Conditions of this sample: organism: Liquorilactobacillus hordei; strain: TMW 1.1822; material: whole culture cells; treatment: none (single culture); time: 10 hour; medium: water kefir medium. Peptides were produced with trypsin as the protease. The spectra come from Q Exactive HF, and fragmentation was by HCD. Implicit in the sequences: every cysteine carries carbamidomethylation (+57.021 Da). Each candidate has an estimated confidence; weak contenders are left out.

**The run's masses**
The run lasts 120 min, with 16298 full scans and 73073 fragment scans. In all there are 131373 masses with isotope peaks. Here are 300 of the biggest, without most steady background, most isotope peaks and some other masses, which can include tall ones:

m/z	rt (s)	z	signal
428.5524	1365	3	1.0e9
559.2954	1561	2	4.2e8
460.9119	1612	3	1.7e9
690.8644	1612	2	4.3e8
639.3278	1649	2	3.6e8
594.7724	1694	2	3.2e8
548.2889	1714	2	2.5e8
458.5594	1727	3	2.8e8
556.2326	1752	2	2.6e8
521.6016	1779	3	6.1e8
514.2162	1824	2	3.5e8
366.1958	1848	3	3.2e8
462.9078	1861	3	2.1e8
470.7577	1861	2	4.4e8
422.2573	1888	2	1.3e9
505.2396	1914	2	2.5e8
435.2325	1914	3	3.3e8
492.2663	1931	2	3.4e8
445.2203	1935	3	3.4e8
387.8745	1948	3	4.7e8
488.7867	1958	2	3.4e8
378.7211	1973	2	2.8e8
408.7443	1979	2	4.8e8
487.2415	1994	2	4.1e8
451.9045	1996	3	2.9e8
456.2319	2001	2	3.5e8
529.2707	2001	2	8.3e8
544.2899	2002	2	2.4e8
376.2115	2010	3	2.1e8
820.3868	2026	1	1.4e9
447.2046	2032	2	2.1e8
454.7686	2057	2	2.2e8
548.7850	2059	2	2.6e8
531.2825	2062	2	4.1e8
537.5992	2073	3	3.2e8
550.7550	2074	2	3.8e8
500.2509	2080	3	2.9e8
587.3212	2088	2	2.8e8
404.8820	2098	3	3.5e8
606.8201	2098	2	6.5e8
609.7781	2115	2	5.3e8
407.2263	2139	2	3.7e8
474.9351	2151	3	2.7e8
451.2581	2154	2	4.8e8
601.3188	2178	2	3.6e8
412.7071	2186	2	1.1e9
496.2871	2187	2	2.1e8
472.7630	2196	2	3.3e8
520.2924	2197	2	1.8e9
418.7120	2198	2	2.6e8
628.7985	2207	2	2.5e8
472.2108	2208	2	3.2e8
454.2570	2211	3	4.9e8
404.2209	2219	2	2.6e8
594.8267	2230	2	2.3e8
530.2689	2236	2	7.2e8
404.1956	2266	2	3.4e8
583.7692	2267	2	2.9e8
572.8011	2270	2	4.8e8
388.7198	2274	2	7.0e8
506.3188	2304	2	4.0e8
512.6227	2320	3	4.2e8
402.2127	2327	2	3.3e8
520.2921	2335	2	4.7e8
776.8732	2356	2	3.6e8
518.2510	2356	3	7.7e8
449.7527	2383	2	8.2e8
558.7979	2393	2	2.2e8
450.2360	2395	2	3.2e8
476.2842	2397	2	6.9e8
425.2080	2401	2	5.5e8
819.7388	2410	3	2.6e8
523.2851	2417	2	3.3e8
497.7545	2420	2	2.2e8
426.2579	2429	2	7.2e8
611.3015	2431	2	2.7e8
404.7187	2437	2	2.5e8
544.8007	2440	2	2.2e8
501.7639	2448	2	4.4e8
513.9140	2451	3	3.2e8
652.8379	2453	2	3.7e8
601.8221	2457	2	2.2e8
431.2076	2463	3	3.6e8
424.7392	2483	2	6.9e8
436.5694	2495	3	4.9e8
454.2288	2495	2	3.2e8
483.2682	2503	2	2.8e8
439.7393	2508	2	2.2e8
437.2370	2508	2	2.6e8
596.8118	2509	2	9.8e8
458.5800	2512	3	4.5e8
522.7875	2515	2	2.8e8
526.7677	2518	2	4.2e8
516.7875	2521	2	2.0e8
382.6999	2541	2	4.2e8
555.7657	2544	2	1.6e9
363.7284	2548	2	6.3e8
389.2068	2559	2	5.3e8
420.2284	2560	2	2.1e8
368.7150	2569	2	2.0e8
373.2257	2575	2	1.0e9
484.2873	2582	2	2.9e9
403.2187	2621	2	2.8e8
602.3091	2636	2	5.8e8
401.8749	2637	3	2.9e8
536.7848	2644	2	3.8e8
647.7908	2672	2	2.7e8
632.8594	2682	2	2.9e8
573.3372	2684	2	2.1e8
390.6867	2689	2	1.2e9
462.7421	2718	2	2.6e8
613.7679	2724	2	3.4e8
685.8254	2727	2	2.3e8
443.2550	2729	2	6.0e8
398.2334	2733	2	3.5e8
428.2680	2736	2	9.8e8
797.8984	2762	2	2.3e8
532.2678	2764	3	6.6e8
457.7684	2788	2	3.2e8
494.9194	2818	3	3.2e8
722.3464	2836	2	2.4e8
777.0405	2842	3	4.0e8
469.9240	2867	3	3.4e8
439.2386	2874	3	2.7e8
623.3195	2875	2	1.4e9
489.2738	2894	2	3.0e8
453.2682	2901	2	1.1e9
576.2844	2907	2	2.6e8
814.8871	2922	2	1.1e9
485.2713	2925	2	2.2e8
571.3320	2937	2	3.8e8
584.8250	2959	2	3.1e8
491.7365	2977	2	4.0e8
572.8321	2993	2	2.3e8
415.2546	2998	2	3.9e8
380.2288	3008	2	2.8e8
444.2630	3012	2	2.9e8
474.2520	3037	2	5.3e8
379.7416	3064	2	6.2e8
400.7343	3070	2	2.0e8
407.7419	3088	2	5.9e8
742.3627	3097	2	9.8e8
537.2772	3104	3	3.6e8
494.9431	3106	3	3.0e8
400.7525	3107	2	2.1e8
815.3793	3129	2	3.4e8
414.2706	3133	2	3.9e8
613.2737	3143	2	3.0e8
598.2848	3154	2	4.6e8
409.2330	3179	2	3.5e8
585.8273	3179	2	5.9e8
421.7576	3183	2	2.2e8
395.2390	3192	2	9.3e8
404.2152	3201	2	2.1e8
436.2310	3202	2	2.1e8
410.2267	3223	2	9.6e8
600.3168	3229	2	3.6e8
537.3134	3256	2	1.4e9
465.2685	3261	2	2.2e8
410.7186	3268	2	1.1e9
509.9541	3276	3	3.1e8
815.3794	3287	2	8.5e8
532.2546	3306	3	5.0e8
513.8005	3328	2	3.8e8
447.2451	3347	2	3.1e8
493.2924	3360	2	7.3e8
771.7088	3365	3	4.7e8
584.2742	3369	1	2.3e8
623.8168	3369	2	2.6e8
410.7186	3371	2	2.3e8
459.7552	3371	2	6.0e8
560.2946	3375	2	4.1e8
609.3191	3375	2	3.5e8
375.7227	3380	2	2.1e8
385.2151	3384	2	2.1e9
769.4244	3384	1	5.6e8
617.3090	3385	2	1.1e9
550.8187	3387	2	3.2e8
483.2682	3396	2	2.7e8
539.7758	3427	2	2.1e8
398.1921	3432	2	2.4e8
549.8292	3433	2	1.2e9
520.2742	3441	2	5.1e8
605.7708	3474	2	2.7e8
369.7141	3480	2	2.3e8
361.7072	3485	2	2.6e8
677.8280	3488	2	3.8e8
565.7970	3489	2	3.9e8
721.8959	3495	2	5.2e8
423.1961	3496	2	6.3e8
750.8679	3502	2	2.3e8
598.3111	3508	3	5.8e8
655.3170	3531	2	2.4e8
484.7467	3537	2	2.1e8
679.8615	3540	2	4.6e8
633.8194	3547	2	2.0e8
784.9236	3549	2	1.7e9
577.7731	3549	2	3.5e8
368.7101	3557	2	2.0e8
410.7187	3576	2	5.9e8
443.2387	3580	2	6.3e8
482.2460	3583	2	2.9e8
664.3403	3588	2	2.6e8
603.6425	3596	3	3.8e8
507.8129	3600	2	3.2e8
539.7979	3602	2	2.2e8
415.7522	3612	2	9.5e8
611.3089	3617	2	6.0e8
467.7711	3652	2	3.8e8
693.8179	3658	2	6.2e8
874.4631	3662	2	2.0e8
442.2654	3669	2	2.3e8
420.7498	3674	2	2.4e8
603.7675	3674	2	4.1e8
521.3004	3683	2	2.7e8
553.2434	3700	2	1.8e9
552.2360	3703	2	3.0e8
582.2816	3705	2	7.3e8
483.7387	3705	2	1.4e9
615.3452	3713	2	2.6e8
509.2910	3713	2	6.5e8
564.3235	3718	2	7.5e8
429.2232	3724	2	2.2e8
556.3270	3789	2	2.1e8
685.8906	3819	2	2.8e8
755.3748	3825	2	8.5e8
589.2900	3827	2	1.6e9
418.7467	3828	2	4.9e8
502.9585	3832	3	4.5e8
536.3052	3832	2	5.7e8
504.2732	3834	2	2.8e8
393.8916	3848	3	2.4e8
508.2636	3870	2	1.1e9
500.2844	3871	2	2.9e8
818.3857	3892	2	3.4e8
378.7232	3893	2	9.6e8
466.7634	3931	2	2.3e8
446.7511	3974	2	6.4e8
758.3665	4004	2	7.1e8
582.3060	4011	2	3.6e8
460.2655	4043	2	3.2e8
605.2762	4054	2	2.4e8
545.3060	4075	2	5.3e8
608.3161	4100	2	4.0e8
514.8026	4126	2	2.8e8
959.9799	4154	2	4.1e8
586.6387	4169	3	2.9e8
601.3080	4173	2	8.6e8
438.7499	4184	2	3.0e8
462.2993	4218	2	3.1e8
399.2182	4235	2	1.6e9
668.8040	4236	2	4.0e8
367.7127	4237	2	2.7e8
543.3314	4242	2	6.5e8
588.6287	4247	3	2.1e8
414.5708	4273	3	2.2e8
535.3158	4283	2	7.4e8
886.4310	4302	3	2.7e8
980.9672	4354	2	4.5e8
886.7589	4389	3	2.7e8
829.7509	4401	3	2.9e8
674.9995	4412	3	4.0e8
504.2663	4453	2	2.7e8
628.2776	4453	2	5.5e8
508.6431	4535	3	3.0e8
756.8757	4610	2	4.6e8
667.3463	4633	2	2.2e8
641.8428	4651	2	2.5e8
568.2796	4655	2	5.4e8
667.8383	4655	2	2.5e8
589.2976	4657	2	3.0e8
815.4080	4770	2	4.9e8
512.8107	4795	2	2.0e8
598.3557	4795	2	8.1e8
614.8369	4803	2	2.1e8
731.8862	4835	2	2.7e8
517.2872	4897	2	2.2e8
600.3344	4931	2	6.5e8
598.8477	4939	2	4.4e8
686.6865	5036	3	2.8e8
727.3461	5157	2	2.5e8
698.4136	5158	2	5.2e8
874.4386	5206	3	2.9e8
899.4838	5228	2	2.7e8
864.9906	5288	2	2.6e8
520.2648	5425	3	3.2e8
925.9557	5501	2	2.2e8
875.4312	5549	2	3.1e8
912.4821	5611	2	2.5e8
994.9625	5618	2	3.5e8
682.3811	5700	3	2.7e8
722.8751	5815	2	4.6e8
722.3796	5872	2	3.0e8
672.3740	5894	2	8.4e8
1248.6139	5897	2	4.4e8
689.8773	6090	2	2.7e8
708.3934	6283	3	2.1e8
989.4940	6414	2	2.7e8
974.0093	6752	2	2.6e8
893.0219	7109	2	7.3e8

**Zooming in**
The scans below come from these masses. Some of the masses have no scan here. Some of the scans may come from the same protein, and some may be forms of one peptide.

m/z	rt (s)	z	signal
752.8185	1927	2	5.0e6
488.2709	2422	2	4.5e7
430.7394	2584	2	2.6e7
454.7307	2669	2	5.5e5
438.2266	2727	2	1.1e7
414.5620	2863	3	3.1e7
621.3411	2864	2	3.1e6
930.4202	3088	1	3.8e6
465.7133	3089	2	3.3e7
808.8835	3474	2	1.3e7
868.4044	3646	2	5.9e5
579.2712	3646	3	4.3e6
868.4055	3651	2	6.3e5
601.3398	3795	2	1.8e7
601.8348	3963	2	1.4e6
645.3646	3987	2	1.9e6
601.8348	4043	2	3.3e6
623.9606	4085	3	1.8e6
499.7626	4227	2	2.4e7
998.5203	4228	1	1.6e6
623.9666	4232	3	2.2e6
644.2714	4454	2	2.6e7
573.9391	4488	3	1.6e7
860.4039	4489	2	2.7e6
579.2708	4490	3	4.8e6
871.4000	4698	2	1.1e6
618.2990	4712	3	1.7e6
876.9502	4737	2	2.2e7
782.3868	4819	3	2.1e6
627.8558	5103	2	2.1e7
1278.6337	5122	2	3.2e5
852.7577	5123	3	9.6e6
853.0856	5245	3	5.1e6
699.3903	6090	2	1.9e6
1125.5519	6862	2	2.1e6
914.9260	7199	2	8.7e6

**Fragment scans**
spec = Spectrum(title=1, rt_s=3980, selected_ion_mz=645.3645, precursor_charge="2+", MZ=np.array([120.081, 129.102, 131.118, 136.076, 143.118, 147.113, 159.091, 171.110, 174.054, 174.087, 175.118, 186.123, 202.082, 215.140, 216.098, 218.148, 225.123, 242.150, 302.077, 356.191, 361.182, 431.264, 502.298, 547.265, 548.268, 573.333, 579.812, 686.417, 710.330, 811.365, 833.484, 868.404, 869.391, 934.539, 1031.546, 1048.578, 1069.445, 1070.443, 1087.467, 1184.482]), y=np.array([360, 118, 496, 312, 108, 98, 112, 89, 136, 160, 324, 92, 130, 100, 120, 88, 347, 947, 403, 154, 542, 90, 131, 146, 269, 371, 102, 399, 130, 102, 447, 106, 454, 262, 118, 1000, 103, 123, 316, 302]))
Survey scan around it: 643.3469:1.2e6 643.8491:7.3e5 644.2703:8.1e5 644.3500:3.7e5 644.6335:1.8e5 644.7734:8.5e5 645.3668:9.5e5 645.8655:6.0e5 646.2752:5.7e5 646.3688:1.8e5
Marked peaks:
120.081: F immonium
129.102: y1-H2O
147.113: y1
216.098: int(NT)
218.148: y2
225.123: b2-NH3
242.150: b2
356.191: b3
431.264: y4
502.298: y5
573.333: y6
579.812: y11-H2O++
686.417: y7
833.484: y8
934.539: y9
1031.546: y10-NH3
1048.578: y10
Ranked matches:
- IQNTFLAANVAK | 0.99

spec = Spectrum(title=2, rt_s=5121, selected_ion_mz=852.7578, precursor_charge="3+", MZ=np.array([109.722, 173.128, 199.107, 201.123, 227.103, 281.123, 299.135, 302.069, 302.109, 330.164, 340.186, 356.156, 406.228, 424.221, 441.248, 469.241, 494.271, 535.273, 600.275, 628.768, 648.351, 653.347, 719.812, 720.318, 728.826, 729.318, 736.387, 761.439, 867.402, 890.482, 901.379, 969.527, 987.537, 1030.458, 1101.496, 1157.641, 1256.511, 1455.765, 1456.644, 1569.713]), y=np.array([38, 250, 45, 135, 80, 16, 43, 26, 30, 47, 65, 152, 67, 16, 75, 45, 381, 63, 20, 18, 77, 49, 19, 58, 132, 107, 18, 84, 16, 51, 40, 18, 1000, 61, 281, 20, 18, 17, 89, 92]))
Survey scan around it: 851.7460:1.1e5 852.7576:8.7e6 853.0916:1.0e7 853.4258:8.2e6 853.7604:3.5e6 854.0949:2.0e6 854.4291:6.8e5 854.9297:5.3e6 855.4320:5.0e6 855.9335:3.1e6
Marked peaks:
173.128: a2
199.107: int(PE-CO)
201.123: b2
227.103: int(PE)
281.123: int(PSN-H2O)
299.135: int(PSN)
330.164: b3
340.186: int(IPE)
356.156: int(PSNG)
406.228: y4
469.241: int(PSNGI)
494.271: y9++
535.273: y5
648.351: y6
653.347: int(PELLEA)
720.318: b14-NH3++
728.826: b14++
761.439: y7
867.402: b8
890.482: y8
969.527: y9-H2O
987.537: y9
1030.458: b9
1101.496: b10
1157.641: y11
1455.765: y14
1456.644: b14
Ranked matches:
- SIEANQSHYAPSNGIPELLEATSK | 0.99

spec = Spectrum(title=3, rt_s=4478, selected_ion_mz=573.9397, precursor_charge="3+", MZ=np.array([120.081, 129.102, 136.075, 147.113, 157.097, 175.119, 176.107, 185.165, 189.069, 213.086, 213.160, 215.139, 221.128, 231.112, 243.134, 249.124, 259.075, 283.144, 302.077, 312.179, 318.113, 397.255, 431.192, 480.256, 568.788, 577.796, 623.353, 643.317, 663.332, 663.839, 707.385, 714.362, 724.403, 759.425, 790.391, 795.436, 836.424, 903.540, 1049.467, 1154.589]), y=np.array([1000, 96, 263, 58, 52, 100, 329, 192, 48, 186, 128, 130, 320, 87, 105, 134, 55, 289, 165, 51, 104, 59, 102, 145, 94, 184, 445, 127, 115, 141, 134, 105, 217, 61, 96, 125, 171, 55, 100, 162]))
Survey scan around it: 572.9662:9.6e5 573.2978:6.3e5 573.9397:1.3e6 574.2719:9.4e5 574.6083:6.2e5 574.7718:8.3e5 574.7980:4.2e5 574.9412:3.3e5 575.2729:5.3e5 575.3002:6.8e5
Marked peaks:
120.081: F immonium
129.102: y1-H2O
147.113: y1
189.069: int(MG)
213.086: int(PD)
221.128: a2
231.112: b2-H2O
249.124: b2
312.179: y5++
318.113: int(MGE)
397.255: y3
431.192: int(PDFA)
568.788: y10-H2O++
577.796: y10++
623.353: y5
724.403: y6
795.436: y7
1154.589: y10
Ranked matches:
- FTMGEPDFATPEHIK | 0.99

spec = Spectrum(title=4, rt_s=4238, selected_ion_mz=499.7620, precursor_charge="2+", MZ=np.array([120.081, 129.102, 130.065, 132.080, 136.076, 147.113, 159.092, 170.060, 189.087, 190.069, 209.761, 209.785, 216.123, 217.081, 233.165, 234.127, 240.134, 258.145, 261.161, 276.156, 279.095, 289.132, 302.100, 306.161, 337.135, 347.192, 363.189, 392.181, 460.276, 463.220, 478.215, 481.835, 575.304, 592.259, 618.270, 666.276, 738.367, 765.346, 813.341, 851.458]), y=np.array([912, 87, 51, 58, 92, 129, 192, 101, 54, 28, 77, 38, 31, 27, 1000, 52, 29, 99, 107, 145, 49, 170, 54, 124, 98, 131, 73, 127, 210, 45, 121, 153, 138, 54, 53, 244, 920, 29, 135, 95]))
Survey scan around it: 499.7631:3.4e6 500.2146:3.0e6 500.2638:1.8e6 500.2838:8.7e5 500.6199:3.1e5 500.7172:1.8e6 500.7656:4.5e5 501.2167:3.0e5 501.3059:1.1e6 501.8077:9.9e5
Marked peaks:
120.081: F immonium
129.102: y1-H2O
136.076: Y immonium
147.113: y1
233.165: a2
258.145: y2-H2O
261.161: b2
276.156: y2
279.095: int(YD)
347.192: y3
392.181: int(IYD)
460.276: y4
463.220: int(YDLA)
575.304: y5
738.367: y6
851.458: y7
Ranked matches:
- FIYDLAEK | 0.99
Likely also present: WFGMDSEK, charge 2, m/z 500.21; its peaks: y3 363.189, y4 478.215, y6 666.276, y7 813.341

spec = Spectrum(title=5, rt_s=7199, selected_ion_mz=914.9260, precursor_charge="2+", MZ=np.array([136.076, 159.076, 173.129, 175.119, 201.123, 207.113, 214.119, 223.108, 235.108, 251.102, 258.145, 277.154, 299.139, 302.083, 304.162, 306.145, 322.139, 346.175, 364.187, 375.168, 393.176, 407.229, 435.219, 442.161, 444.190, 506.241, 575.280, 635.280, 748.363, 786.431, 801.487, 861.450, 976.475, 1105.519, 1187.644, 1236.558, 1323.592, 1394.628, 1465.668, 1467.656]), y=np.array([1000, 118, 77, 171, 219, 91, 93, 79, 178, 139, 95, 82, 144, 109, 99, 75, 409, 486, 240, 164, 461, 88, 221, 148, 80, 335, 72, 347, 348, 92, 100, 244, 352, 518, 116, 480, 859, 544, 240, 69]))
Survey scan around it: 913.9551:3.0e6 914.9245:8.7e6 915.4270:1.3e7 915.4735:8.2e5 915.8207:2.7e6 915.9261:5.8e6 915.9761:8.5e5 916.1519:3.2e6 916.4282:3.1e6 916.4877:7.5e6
Marked peaks:
136.076: Y immonium
159.076: int(AS)
173.129: a2
175.119: y1
201.123: b2
207.113: int(YA-CO)
223.108: int(SY-CO)
235.108: int(YA)
251.102: int(SY)
304.162: y2
306.145: int(YAA)
322.139: int(SYA)
346.175: b3-H2O
364.187: b3
393.176: int(SYAA)
407.229: a4
435.219: b4
506.241: y4
575.280: b6-H2O
635.280: y5
748.363: y6
861.450: y7
976.475: y8
1105.519: y9
1236.558: y10
1465.668: y13
Ranked matches:
- ISYAASMEDIIEAMER | 0.99

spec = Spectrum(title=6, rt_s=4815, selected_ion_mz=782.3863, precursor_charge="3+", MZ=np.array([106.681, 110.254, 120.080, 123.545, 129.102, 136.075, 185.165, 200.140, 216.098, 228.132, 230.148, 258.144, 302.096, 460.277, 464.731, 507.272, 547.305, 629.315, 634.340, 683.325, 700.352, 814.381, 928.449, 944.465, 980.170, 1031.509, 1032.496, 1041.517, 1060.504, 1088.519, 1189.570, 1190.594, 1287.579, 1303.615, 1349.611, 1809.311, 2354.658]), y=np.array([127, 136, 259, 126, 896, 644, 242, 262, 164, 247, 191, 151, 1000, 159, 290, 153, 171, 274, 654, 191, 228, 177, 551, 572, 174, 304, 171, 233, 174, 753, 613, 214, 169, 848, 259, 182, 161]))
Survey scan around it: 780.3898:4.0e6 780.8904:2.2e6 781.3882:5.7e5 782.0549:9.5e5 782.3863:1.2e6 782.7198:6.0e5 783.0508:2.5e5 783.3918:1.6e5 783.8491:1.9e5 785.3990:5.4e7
Marked peaks:
120.080: F immonium
129.102: y1-H2O
136.075: Y immonium
200.140: int(NL-CO)
216.098: int(NT)
228.132: int(NL)
230.148: b2
258.144: y2-H2O
460.277: y4
464.731: b9++
547.305: y5
629.315: b6
634.340: y6
683.325: b7-NH3
700.352: b7
814.381: y15-NH3++
928.449: b9
944.465: y8
1031.509: y9
1041.517: b10
1088.519: y10
1189.570: y11
1303.615: y12
Ranked matches:
- TKNDGLANNLNTGSYFSSALEK isolated at M+1 | 0.99

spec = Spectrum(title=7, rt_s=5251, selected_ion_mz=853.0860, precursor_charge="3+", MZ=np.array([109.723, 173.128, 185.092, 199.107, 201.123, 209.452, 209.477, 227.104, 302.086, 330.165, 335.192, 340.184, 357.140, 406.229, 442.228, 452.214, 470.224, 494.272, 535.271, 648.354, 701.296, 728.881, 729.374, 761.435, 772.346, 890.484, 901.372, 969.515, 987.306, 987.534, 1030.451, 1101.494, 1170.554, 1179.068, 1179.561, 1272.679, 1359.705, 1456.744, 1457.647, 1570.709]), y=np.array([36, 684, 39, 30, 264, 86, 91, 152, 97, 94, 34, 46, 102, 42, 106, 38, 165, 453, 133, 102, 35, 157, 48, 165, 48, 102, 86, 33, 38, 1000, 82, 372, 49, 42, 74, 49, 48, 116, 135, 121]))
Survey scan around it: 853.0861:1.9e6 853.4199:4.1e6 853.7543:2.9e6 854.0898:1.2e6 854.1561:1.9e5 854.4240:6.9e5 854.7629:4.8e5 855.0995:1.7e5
Relative to scan 2, this peptide measures about 0.98 Da heavier. The peaks in common include that scan's b10, y4, y5, y6, y7, y8, y9 and y9++. Shifted by that mass: scan 2's b14 to 1457.647, y14 to 1456.744.
Marked peaks:
173.128: a2
185.092: int(PS)
199.107: int(PE-CO)
201.123: b2
227.104: int(PE)
330.165: b3
335.192: y3
340.184: int(IPE)
357.140: int(PSN(deam)G)
406.229: y4
470.224: int(PSN(deam)GI)
494.272: y9++
535.271: y5
648.354: y6
728.881: y14++
761.435: y7
890.484: y8
969.515: y9-H2O
987.534: y9
1030.451: b9
1101.494: b10
1170.554: y22-NH3++
1179.068: y22++
1179.561: y22++ isotope
1272.679: y12
1359.705: y13
1456.744: y14
1457.647: b14
1570.709: b15
Ranked matches:
- SIEANQSHYAPSN(deam)GIPELLEATSK | 0.95

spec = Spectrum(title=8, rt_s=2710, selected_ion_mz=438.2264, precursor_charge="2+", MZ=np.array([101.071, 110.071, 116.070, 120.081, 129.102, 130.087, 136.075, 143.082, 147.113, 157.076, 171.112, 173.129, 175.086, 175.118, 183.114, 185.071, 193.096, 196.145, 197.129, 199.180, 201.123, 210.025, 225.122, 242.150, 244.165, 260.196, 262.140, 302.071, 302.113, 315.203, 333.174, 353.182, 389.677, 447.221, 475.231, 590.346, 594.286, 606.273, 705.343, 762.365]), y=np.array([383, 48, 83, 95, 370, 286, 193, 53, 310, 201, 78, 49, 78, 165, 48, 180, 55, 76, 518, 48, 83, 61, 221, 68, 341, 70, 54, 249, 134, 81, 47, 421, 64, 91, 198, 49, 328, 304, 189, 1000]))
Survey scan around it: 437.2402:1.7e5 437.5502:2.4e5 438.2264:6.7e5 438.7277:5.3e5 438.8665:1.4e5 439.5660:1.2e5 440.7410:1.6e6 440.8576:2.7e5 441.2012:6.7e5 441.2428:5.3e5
Marked peaks:
129.102: y1-H2O
130.087: y1-NH3
147.113: y1
171.112: b2
244.165: y2
315.203: y3
475.231: y4
606.273: y5
705.343: y6
762.365: y7
Ranked matches:
- IGVMCAPK | 0.99

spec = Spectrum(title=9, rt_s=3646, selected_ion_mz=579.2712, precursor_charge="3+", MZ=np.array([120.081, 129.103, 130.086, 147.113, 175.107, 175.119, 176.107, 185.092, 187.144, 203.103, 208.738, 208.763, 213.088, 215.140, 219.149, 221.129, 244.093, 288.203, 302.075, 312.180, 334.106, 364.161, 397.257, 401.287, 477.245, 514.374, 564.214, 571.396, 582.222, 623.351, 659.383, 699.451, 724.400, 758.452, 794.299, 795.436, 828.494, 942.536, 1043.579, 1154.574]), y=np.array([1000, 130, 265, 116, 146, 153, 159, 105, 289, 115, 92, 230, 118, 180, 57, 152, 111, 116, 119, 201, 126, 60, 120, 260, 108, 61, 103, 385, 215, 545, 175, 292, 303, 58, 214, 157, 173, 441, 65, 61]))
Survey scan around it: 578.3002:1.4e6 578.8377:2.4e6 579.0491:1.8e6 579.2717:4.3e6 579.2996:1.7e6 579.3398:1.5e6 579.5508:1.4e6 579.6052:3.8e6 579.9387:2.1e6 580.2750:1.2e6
Relative to scan 3, the neutral mass is about 15.99 Da heavier. The peaks in common include scan 3's y1, y3, y5, y5++, y6, y7 and y10.
Marked peaks:
120.081: F immonium
129.103: y1-H2O
130.086: y1-NH3
147.113: y1
185.092: int(PD-CO)
213.088: int(PD)
221.129: a2
312.180: y5++
334.106: int(M(ox)GE)
364.161: int(PEH)
397.257: y3
477.245: int(PEHI)
564.214: b5-H2O
582.222: b5
623.351: y5
724.400: y6
794.299: b7
795.436: y7
1154.574: y10
Ranked matches:
- FTM(ox)GEPDFATPEHIK | 0.99

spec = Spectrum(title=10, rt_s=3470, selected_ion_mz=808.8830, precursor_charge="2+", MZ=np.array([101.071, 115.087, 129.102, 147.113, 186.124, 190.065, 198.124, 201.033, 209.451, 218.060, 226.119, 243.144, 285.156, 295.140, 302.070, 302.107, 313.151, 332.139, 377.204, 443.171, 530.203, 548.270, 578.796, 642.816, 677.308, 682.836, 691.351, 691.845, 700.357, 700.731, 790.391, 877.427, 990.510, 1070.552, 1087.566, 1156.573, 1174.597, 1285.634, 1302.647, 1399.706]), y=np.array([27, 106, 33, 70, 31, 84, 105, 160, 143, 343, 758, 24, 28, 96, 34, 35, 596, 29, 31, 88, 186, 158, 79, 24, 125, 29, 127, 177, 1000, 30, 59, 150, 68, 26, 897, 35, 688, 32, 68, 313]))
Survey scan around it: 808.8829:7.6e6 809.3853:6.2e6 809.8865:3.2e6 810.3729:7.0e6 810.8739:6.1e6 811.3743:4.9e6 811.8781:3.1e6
Marked peaks: nothing assigned
Ranked matches: unknown

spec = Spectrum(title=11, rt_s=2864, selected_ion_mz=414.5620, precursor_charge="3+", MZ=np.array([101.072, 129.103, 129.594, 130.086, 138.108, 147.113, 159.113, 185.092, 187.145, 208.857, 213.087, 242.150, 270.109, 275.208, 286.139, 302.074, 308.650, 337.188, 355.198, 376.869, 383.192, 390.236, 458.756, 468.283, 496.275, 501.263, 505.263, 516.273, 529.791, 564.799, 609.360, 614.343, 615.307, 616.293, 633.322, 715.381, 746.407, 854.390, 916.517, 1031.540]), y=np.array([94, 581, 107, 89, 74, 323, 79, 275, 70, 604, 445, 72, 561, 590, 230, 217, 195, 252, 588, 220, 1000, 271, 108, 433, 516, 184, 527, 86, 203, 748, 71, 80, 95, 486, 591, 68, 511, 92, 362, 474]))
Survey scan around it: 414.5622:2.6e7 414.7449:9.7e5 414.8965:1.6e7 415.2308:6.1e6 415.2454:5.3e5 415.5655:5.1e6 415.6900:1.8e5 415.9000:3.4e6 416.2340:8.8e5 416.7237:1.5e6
Marked peaks:
101.072: Q immonium
129.103: y1-H2O
129.594: y2-NH3++
130.086: y1-NH3
138.108: y2++
147.113: y1
185.092: int(PD-CO)
213.087: int(PD)
242.150: int(IQ)
270.109: int(PDG)
275.208: y2
286.139: int(DGL)
308.650: y5-NH3++
355.198: a4
376.869: y10+++
383.192: b4
390.236: y3
458.756: y8++
468.283: a5
496.275: b5
505.263: y4
516.273: y9++
564.799: y10++
609.360: b6
615.307: y5-H2O
616.293: y5-NH3
633.322: y5
746.407: y6
916.517: y8
1031.540: y9
Ranked matches:
- IPDGLIQDDKK | 0.99

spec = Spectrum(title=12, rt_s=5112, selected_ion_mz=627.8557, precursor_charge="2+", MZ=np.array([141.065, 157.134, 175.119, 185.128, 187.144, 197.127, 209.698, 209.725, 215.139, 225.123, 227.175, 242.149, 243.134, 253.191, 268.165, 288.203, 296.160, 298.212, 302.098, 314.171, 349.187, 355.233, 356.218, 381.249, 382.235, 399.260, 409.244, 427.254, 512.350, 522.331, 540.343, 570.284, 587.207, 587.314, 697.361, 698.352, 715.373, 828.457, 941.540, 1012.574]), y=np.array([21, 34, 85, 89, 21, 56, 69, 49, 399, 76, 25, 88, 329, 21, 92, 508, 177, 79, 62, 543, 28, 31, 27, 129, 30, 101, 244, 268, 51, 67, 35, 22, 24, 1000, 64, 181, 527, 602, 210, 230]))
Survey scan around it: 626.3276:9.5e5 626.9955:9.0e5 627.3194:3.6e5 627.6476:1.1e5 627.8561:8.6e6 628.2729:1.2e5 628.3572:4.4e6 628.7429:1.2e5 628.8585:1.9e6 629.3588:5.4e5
Marked peaks:
157.134: int(LA-CO)
175.119: y1
185.128: int(LA)
215.139: a2
225.123: b2-H2O
227.175: int(LL)
242.149: int(LQ)
243.134: b2
288.203: y2
296.160: b3-H2O
298.212: int(LAL)
314.171: b3
349.187: y6-H2O++
355.233: int(LLQ)
399.260: a4
409.244: b4-H2O
427.254: b4
522.331: b5-H2O
540.343: b5
570.284: y5-NH3
587.314: y5
697.361: y6-H2O
698.352: y6-NH3
715.373: y6
828.457: y7
941.540: y8
1012.574: y9
Ranked matches:
- ELALLQPSDIR | 0.99

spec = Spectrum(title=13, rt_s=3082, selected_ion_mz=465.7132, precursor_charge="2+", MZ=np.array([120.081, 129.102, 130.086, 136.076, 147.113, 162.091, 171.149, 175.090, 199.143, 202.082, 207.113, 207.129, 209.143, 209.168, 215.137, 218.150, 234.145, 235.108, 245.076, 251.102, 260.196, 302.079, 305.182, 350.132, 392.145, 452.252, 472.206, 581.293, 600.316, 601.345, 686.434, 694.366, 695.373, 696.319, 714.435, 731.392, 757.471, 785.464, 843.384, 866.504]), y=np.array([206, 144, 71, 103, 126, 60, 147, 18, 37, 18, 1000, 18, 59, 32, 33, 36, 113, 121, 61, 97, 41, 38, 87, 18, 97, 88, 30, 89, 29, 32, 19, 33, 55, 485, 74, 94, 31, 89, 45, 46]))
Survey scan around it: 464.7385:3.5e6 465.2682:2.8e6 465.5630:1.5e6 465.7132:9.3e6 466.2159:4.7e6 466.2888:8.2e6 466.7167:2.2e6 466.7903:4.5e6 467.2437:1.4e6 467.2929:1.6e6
Marked peaks:
120.081: F immonium
129.102: y1-H2O
130.086: y1-NH3
147.113: y1
207.113: a2
234.145: y2
235.108: b2
245.076: int(DE)
305.182: y3
350.132: b3
392.145: int(FDE)
452.252: y4
581.293: y5
696.319: y6
843.384: y7
Ranked matches:
- SFDEFASK | 0.99

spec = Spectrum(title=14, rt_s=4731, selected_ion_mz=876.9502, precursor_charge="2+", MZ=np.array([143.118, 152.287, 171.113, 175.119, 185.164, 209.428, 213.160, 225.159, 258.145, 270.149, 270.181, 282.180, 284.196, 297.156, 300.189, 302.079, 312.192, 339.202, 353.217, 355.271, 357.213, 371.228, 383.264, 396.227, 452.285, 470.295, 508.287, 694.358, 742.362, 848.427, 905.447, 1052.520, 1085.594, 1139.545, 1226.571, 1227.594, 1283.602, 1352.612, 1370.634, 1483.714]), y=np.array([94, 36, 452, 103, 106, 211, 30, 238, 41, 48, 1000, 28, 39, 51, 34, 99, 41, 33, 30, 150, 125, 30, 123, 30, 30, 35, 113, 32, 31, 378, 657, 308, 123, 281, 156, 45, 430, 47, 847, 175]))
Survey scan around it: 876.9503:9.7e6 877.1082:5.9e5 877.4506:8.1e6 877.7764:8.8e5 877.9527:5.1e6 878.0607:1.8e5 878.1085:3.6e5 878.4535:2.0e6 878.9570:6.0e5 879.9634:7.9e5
Marked peaks:
143.118: a2
171.113: b2
175.119: y1
185.164: int(VI-CO)
213.160: int(VI)
258.145: int(ISG)
270.181: b3
282.180: int(VIS-H2O)
284.196: int(AVI)
300.189: int(VIS)
355.271: a4
357.213: int(VISG)
371.228: int(AVIS)
383.264: b4
452.285: b5-H2O
470.295: b5
508.287: y4
694.358: y6
742.362: y15++
848.427: y8
905.447: y9
1052.520: y10
1139.545: y11
1226.571: y12
1227.594: b14-H2O
1283.602: y13
1352.612: y14-H2O
1370.634: y14
1483.714: y15
Ranked matches:
- VAVISGSSFGPGGEGYIR | 0.99

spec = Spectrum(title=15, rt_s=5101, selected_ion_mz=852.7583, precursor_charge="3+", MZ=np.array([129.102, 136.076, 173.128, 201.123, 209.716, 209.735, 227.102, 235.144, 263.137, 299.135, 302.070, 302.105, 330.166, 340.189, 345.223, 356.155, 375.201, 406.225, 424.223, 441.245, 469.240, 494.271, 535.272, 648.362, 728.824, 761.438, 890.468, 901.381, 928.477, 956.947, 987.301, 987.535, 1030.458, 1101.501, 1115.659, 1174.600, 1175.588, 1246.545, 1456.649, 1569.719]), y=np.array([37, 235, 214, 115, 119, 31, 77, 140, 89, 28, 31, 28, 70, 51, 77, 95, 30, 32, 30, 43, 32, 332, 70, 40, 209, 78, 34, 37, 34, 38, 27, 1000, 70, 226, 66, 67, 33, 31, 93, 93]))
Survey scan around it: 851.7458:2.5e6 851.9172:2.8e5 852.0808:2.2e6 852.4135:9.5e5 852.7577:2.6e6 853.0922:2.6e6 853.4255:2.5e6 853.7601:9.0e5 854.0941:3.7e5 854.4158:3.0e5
Same precursor as scan 2 and at about the same time. The peaks in common include that scan's b14++, y4, y5, y6, y7, y8, y9 and y9++.
Marked peaks:
129.102: y1-H2O
136.076: Y immonium
173.128: a2
201.123: b2
227.102: int(PE)
299.135: int(PSN)
330.166: b3
340.189: int(IPE)
356.155: int(PSNG)
406.225: y4
469.240: int(PSNGI)
494.271: y9++
535.272: y5
648.362: y6
728.824: b14++
761.438: y7
890.468: y8
987.535: y9
1030.458: b9
1101.501: b10
1456.649: b14
1569.719: b15
Ranked matches:
- SIEANQSHYAPSNGIPELLEATSK | 0.90

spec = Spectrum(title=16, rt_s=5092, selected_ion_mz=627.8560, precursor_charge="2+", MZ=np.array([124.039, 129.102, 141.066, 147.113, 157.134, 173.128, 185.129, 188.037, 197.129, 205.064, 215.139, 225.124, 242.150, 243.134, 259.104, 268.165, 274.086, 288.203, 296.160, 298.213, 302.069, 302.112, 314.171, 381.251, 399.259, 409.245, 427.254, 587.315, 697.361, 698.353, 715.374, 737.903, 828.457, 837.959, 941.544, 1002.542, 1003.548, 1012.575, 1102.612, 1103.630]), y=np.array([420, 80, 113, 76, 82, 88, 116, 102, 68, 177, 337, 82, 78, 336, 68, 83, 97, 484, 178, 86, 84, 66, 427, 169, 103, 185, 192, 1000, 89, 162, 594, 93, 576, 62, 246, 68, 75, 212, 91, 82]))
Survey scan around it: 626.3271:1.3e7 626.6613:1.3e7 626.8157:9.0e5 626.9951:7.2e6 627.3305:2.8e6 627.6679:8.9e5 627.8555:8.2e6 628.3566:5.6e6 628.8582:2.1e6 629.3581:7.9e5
Same precursor as scan 12 and at about the same time. The peaks in common include scan 12's b3, b4, y2, y5, y6, y7, y8 and y9.
Marked peaks:
157.134: int(LA-CO)
185.129: int(LA)
215.139: a2
225.124: b2-H2O
242.150: int(LQ)
243.134: b2
288.203: y2
296.160: b3-H2O
298.213: int(LAL)
314.171: b3
399.259: a4
409.245: b4-H2O
427.254: b4
587.315: y5
697.361: y6-H2O
698.353: y6-NH3
715.374: y6
828.457: y7
941.544: y8
1012.575: y9
Ranked matches:
- ELALLQPSDIR | 0.99

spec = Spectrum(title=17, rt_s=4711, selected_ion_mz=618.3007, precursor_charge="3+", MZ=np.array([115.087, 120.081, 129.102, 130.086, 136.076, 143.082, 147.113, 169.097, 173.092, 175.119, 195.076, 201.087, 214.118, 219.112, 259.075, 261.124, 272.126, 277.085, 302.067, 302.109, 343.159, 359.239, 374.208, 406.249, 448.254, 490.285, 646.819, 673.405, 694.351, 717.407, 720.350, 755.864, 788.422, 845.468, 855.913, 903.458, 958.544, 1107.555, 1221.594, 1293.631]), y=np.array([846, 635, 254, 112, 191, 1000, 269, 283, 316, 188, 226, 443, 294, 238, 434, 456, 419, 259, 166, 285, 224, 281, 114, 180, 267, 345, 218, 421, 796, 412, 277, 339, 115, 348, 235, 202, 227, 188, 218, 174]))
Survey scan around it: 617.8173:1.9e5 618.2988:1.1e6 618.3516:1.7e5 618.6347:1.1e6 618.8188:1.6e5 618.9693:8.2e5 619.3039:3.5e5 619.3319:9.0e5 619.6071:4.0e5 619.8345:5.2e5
Marked peaks:
115.087: a2
120.081: F immonium
129.102: y1-H2O
130.086: y1-NH3
143.082: b2
147.113: y1
173.092: int(AE-CO)
201.087: int(AE)
214.118: b3
219.112: int(AF)
272.126: int(AAE)
343.159: b4
406.249: y3
646.819: y12++
673.405: y6
720.350: y13++
755.864: y14++
788.422: y7
855.913: y16++
903.458: y8
1107.555: y10
1221.594: y11
Ranked matches:
- AAAEAFANGFDDGPLMKK | 0.99
Likely also present: EM(ox)IQNIMALR, charge 2, m/z 617.82; its peaks: y1 175.119, b2 277.085, y3 359.239, y6 717.407, y7 845.468, y8 958.544

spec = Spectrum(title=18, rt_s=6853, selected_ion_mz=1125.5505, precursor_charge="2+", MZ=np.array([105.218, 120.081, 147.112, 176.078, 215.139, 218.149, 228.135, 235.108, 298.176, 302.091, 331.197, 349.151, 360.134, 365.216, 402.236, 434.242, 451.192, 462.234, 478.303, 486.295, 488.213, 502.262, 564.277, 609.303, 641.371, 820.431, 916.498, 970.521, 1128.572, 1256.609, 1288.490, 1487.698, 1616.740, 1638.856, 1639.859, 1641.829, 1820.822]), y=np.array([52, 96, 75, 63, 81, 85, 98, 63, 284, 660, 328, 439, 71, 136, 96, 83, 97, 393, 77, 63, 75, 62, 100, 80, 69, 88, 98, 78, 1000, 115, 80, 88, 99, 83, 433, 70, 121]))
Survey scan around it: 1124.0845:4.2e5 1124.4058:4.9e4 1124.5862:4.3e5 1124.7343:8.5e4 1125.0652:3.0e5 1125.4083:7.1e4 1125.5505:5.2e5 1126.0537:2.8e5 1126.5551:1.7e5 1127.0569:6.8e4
Marked peaks:
120.081: F immonium
147.112: y1
215.139: b2
218.149: y2
298.176: b3-H2O
360.134: int(CAQ)
365.216: y3
478.303: y4
486.295: b5
488.213: int(PDGAF)
641.371: y5
916.498: y8
1128.572: y10
1256.609: y11
1487.698: y13
1616.740: y14
1820.822: y16
Ranked matches:
- LTTLGFECAQPDGAFYLFAK isolated at M+1 | 0.99

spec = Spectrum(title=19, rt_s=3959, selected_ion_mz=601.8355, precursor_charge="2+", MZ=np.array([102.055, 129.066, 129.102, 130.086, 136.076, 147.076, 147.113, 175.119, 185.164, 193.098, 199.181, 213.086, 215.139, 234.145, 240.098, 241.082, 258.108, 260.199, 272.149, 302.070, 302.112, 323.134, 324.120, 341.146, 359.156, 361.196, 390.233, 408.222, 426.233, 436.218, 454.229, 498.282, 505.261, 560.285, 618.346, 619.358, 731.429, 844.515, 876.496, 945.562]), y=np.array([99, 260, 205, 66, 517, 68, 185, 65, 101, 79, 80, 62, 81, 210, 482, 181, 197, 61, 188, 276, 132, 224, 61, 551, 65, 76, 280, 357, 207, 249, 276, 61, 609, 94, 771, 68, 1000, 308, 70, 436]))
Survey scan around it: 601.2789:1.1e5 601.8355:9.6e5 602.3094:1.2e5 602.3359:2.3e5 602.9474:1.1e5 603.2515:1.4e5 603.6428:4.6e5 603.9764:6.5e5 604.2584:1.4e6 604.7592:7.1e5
Marked peaks:
102.055: a1
129.102: y1-H2O
130.086: y1-NH3
147.113: y1
215.139: int(TI)
234.145: y2
240.098: b2-H2O
241.082: b2-NH3
258.108: b2
341.146: b3-H2O
359.156: b3
390.233: y4
454.229: b4-H2O
505.261: y5
618.346: y6
731.429: y7
844.515: y8
945.562: y9
Ranked matches:
- EQTILLN(deam)GVSK | 0.99

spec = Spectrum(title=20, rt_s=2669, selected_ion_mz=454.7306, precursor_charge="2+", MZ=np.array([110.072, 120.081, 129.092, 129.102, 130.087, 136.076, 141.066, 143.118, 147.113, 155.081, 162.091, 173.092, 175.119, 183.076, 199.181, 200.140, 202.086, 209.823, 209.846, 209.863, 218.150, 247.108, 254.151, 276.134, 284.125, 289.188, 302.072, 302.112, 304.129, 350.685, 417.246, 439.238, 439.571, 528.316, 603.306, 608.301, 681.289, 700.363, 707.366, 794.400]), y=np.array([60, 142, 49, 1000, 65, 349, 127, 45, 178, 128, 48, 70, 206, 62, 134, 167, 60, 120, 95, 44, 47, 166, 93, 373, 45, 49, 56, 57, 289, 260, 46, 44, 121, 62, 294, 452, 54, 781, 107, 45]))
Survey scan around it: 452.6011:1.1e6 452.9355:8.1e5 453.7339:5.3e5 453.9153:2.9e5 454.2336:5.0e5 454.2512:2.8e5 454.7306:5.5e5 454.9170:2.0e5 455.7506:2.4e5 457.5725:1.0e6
Marked peaks: nothing assigned
Ranked matches: none found

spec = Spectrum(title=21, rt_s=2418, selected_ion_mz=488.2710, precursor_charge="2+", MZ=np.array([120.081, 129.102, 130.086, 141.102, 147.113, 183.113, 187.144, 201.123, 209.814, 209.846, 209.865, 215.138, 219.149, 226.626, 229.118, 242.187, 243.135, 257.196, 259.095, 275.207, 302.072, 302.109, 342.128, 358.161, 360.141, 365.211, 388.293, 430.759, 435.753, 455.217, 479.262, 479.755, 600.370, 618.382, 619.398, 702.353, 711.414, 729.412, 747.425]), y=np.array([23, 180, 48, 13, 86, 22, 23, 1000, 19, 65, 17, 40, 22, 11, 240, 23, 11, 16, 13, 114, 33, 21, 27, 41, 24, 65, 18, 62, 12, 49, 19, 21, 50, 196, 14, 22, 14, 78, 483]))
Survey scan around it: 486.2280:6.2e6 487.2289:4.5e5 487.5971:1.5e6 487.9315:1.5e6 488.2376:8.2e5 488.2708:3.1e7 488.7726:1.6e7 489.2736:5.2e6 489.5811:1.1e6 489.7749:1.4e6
Marked peaks:
129.102: y1-H2O
130.086: y1-NH3
147.113: y1
187.144: int(TL-CO)
201.123: a2
215.138: int(TL)
229.118: b2
242.187: int(LK)
243.135: int(LE)
257.196: y2-H2O
259.095: int(EE)
275.207: y2
342.128: int(EET-H2O)
358.161: b3
360.141: int(EET)
365.211: y6-H2O++
388.293: y3
430.759: y7++
479.262: precursor-H2O++
479.755: precursor-NH3++
600.370: y5-H2O
618.382: y5
729.412: y6-H2O
747.425: y6
Ranked matches:
- DLEETLKK | 0.99

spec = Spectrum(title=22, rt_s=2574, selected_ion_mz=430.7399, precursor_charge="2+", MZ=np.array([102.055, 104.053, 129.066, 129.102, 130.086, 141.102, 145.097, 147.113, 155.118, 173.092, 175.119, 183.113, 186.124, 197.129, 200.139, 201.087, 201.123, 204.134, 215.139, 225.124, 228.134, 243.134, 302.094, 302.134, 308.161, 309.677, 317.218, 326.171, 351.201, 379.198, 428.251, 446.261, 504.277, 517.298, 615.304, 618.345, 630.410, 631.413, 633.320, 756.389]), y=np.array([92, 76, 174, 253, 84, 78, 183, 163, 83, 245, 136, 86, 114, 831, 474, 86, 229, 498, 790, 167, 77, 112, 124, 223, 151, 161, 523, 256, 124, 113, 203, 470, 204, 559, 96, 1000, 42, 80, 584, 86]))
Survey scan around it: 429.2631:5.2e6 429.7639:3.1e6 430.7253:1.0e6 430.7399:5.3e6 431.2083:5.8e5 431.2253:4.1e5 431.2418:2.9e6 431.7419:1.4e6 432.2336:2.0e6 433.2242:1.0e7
Marked peaks:
102.055: a1
129.102: y1-H2O
130.086: y1-NH3
145.097: int(TA-CO)
147.113: y1
173.092: int(TA)
186.124: y2-H2O
201.087: int(AE)
204.134: y2
215.139: a2
225.124: b2-H2O
243.134: b2
302.134: int(TAE)
309.677: y6++
317.218: y3
326.171: b3-H2O
428.251: y4-H2O
446.261: y4
517.298: y5
618.345: y6
Ranked matches:
- EITAELGK | 0.99

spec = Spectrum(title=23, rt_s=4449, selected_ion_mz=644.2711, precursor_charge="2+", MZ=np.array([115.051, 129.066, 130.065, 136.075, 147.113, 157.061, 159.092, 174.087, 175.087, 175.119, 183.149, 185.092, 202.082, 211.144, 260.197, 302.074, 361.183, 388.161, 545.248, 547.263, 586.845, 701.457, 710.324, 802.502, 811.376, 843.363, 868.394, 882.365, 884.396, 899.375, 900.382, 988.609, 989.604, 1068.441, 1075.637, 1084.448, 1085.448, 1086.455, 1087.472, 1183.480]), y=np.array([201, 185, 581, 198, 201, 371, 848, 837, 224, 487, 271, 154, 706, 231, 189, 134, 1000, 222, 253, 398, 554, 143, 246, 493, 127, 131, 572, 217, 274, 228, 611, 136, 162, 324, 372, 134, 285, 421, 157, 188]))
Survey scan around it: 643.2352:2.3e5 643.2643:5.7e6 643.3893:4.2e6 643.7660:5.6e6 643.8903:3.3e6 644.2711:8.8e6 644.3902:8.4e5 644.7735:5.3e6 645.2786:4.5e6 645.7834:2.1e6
Marked peaks:
136.075: Y immonium
147.113: y1
159.092: W immonium
174.087: a2
202.082: b2
260.197: y2
1068.441: y8-H2O
1086.455: y8
Ranked matches:
- NSDCWSYDIK | 0.25
Likely also present: LPSSVTSGVVVIK, charge 2, m/z 643.39; its peaks: b2 211.144, y7 701.457, y8 802.502, y10 988.609, y11 1075.637

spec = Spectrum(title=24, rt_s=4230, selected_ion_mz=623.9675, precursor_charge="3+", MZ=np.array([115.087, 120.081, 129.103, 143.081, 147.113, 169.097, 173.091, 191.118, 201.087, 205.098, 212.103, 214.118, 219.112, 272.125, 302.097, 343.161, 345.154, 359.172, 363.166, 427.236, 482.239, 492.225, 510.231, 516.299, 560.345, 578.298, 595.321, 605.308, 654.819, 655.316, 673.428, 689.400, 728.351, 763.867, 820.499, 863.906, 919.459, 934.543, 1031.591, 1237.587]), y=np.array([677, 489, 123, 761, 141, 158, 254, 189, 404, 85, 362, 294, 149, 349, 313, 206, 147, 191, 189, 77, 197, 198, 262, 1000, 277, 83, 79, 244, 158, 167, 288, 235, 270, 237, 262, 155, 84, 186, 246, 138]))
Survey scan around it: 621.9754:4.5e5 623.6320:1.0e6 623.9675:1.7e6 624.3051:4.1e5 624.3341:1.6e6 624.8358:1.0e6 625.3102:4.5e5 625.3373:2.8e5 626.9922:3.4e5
Marked peaks:
115.087: a2
120.081: F immonium
129.103: y1-H2O
143.081: b2
147.113: y1
214.118: b3
272.125: int(AAE)
343.161: b4
654.819: y12++
655.316: y12++ isotope
689.400: y6
728.351: y13++
763.867: y14++
863.906: y16++
919.459: y8
1237.587: y11
Ranked matches:
- AAAEAFANGFDDGPLM(ox)KK isolated at M+1 | 0.99

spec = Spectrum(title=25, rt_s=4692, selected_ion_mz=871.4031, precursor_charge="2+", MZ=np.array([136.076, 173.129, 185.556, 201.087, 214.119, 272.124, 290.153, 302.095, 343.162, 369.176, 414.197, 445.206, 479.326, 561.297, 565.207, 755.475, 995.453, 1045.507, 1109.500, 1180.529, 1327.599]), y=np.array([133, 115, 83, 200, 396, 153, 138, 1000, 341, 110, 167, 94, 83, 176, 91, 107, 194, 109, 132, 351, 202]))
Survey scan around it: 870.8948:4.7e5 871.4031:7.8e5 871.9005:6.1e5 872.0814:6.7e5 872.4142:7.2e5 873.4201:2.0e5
Marked peaks:
201.087: int(AE)
214.119: b3
272.124: int(AAE)
290.153: int(AFA)
343.162: b4
414.197: b5
561.297: y5
995.453: y9
1109.500: y10
1180.529: y11
1327.599: y12
Ranked matches:
- AAAEAFANGFDDGPLM(ox)K isolated at M+1 | 0.90

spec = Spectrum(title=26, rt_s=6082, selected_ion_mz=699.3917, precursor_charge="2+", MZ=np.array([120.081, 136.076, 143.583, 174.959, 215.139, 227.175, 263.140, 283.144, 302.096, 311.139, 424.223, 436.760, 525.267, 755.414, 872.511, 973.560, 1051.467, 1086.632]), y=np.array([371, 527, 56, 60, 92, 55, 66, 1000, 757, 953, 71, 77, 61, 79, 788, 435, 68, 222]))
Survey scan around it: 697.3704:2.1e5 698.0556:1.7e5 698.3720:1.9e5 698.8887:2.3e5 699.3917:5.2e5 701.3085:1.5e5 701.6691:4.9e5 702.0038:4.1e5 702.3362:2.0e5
Marked peaks:
120.081: F immonium
136.076: Y immonium
215.139: int(IT)
227.175: int(LL)
283.144: a2
311.139: b2
424.223: b3
436.760: y8++
525.267: b4
872.511: y8
973.560: y9
1086.632: y10
Ranked matches:
- YFITPIDSSLLK isolated at M+1 | 0.75

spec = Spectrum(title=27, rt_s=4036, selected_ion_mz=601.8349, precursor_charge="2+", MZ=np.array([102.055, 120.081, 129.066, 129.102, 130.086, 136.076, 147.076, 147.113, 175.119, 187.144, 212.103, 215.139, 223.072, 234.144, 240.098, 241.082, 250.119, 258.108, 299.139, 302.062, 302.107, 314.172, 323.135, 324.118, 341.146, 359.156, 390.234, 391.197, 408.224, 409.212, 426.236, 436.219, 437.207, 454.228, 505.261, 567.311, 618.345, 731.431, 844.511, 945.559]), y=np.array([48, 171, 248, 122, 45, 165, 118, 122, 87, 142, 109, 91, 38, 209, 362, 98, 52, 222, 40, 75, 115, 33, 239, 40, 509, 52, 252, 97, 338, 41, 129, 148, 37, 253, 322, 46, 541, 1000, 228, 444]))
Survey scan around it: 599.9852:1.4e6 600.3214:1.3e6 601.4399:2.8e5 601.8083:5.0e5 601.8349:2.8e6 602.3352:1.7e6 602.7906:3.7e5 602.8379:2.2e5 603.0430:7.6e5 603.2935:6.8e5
Same precursor as scan 19. Recurring here: that scan's y1, y2, y4, y5, y6, y7, y8 and y9.
Marked peaks:
102.055: a1
129.102: y1-H2O
130.086: y1-NH3
147.113: y1
187.144: int(TI-CO)
215.139: int(TI)
234.144: y2
240.098: b2-H2O
241.082: b2-NH3
258.108: b2
341.146: b3-H2O
359.156: b3
390.234: y4
454.228: b4-H2O
505.261: y5
567.311: b5-H2O
618.345: y6
731.431: y7
844.511: y8
945.559: y9
Ranked matches:
- EQTILLN(deam)GVSK | 0.99

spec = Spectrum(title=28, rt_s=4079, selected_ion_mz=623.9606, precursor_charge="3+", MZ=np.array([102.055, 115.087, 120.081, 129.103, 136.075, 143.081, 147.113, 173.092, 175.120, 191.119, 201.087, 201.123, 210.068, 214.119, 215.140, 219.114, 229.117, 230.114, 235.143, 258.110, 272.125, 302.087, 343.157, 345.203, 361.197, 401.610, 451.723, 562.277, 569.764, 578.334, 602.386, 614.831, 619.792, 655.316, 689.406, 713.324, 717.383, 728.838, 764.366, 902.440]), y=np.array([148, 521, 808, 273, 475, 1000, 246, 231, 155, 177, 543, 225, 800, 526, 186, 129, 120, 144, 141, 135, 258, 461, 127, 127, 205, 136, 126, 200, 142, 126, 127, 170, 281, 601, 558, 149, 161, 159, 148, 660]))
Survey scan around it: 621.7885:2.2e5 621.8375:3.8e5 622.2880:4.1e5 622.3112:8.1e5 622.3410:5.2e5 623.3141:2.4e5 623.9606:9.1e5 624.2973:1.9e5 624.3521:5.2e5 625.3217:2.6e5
Relative to scan 17, the neutral mass is about 16.98 Da heavier. The peaks in common include that scan's b2, b3, b4 and y1. Moved by the same mass, divided by the ion's charge: that scan's y12++ to 655.316, y13++ to 728.838, y14++ to 764.366.
Marked peaks:
102.055: E immonium
115.087: a2
120.081: F immonium
129.103: y1-H2O
143.081: b2
147.113: y1
173.092: int(AE-CO)
191.119: int(AF-CO)
201.087: int(AE)
214.119: b3
219.114: int(AF)
272.125: int(AAE)
343.157: b4
345.203: y6++
451.723: y8-NH3++
562.277: y10++
619.792: y11++
655.316: y12++
689.406: y6
728.838: y13++
764.366: y14++
902.440: y8-NH3
Ranked matches:
- AAAEAFAN(deam)GFDDGPLM(ox)KK | 0.98

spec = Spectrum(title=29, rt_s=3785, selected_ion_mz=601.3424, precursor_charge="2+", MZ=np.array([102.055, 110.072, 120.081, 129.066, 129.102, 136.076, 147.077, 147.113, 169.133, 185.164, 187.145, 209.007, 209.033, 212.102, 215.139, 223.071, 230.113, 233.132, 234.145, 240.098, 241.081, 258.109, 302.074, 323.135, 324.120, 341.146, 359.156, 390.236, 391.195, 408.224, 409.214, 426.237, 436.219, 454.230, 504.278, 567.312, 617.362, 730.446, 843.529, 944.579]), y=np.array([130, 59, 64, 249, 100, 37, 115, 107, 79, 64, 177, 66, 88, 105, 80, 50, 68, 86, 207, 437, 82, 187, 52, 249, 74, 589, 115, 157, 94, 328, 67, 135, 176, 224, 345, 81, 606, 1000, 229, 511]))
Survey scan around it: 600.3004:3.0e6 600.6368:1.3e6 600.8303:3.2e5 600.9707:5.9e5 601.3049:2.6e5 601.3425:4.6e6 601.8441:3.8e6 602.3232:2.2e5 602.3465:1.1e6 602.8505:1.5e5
Compared with scan 27, the neutral mass is about 0.98 Da lighter. Shared peaks include that scan's b2, b3, y1, y2 and y4. Shifted by that mass: that scan's y5 to 504.278, y6 to 617.362, y7 to 730.446, y8 to 843.529, y9 to 944.579.
Marked peaks:
102.055: a1
129.102: y1-H2O
147.113: y1
187.145: int(TI-CO)
215.139: int(TI)
230.113: a2
234.145: y2
240.098: b2-H2O
241.081: b2-NH3
258.109: b2
341.146: b3-H2O
359.156: b3
390.236: y4
454.230: b4-H2O
504.278: y5
567.312: b5-H2O
617.362: y6
730.446: y7
843.529: y8
944.579: y9
Ranked matches:
- EQTILLNGVSK | 0.99

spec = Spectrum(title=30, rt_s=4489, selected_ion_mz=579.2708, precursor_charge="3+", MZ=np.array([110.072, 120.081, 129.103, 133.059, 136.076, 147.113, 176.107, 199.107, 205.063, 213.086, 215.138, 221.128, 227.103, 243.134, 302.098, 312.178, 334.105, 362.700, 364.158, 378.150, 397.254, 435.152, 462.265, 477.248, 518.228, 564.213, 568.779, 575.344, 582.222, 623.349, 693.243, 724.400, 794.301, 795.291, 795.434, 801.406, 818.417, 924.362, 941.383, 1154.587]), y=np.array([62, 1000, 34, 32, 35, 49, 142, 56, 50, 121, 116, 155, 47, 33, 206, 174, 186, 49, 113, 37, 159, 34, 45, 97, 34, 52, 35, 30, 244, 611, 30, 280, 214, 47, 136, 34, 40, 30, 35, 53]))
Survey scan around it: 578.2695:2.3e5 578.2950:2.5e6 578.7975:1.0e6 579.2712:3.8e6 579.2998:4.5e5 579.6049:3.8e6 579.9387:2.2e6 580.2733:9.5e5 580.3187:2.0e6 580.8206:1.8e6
The same precursor as scan 9, but 14 min later. Recurring here: that scan's b7, y1, y3, y5, y5++, y6, y7 and y10.
Marked peaks:
110.072: H immonium
120.081: F immonium
129.103: y1-H2O
147.113: y1
199.107: int(TP)
205.063: int(M(ox)G)
213.086: int(PD)
221.128: a2
227.103: int(EP)
312.178: y5++
334.105: int(M(ox)GE)
362.700: y6++
364.158: int(PEH)
378.150: b3-H2O
397.254: y3
435.152: int(TM(ox)GE)
477.248: int(PEHI)
564.213: b5-H2O
582.222: b5
623.349: y5
724.400: y6
794.301: b7
795.434: y7
941.383: b8
1154.587: y10
Ranked matches:
- FTM(ox)GEPDFATPEHIK | 0.99

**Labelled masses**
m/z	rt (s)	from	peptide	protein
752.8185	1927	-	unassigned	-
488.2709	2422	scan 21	DLEETLKK	Aminotransferase (A0A3Q8CLB4)
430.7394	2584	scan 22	EITAELGK	Aminotransferase (A0A3Q8CLB4)
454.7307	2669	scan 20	unassigned	-
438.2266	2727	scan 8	IGVMCAPK	Aminotransferase (A0A3Q8CLB4)
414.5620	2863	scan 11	IPDGLIQDDKK	Aminotransferase (A0A3Q8CLB4)
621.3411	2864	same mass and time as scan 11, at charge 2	IPDGLIQDDKK	Aminotransferase (A0A3Q8CLB4)
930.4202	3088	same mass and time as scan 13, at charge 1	SFDEFASK	Aminotransferase (A0A3Q8CLB4)
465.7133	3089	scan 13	SFDEFASK	Aminotransferase (A0A3Q8CLB4)
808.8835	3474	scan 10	unassigned	-
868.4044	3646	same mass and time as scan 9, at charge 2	FTM(ox)GEPDFATPEHIK	Aminotransferase (A0A3Q8CLB4)
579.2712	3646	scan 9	FTM(ox)GEPDFATPEHIK	Aminotransferase (A0A3Q8CLB4)
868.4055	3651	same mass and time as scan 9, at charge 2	FTM(ox)GEPDFATPEHIK	Aminotransferase (A0A3Q8CLB4)
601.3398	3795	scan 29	EQTILLNGVSK	Aminotransferase (A0A3Q8CLB4)
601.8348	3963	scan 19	EQTILLN(deam)GVSK	Aminotransferase (A0A3Q8CLB4)
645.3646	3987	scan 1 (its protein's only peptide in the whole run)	IQNTFLAANVAK	YfhO family protein (A0A3Q8CDP6) (rests on one peptide)
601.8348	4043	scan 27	EQTILLN(deam)GVSK	Aminotransferase (A0A3Q8CLB4)
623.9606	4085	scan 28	AAAEAFAN(deam)GFDDGPLM(ox)KK	Aminotransferase (A0A3Q8CLB4)
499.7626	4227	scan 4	FIYDLAEK	Aminotransferase (A0A3Q8CLB4)
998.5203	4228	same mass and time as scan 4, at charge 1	FIYDLAEK	Aminotransferase (A0A3Q8CLB4)
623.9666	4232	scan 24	AAAEAFANGFDDGPLM(ox)KK isolated at M+1	Aminotransferase (A0A3Q8CLB4)
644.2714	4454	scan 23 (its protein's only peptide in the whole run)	NSDCWSYDIK (only a guess)	GNAT family N-acetyltransferase (A0A3S6QXN2), if the peptide is right (rests on one peptide)
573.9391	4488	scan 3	FTMGEPDFATPEHIK	Aminotransferase (A0A3Q8CLB4)
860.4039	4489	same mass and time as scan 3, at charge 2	FTMGEPDFATPEHIK	Aminotransferase (A0A3Q8CLB4)
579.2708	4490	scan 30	FTM(ox)GEPDFATPEHIK	Aminotransferase (A0A3Q8CLB4)
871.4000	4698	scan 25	AAAEAFANGFDDGPLM(ox)K isolated at M+1	Aminotransferase (A0A3Q8CLB4)
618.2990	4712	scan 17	AAAEAFANGFDDGPLMKK	Aminotransferase (A0A3Q8CLB4)
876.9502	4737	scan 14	VAVISGSSFGPGGEGYIR	Aminotransferase (A0A3Q8CLB4)
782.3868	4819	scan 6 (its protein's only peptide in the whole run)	TKNDGLANNLNTGSYFSSALEK isolated at M+1	YfhO family protein (A0A3Q8CDP6) (rests on one peptide)
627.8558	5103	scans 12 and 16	ELALLQPSDIR	Aminotransferase (A0A3Q8CLB4)
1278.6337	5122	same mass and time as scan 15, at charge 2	SIEANQSHYAPSNGIPELLEATSK	Aminotransferase (A0A3Q8CLB4)
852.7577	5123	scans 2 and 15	SIEANQSHYAPSNGIPELLEATSK	Aminotransferase (A0A3Q8CLB4)
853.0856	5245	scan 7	SIEANQSHYAPSN(deam)GIPELLEATSK	Aminotransferase (A0A3Q8CLB4)
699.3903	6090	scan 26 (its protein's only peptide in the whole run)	YFITPIDSSLLK isolated at M+1 (uncertain)	YfhO family protein (A0A3Q8CDP6), if the peptide is right (rests on one peptide)
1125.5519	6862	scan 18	LTTLGFECAQPDGAFYLFAK isolated at M+1	Aminotransferase (A0A3Q8CLB4)
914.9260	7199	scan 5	ISYAASMEDIIEAMER	Aminotransferase (A0A3Q8CLB4)

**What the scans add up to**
- Scans 1 and 6: 2 peptides of YfhO family protein (BSQ49_07745, A0A3Q8CDP6, Liquorilactobacillus hordei). These scans cover residues 505-526 and 823-834 of its 874 residues. Scan 26 may belong here too.
- Scans 2, 3, 4, 5, 7, 8, 9, 11, 12, 13, 14, 15, 16, 17, 18, 19, 21, 22, 24, 25, 27, 28, 29 and 30: 15 peptides of Aminotransferase (BSQ49_02385, A0A3Q8CLB4, Liquorilactobacillus hordei). These scans cover residues 11-29, 36-50, 56-79, 156-163, 227-237, 246-261, 277-294, 307-345 and 348-381 of its 392 residues.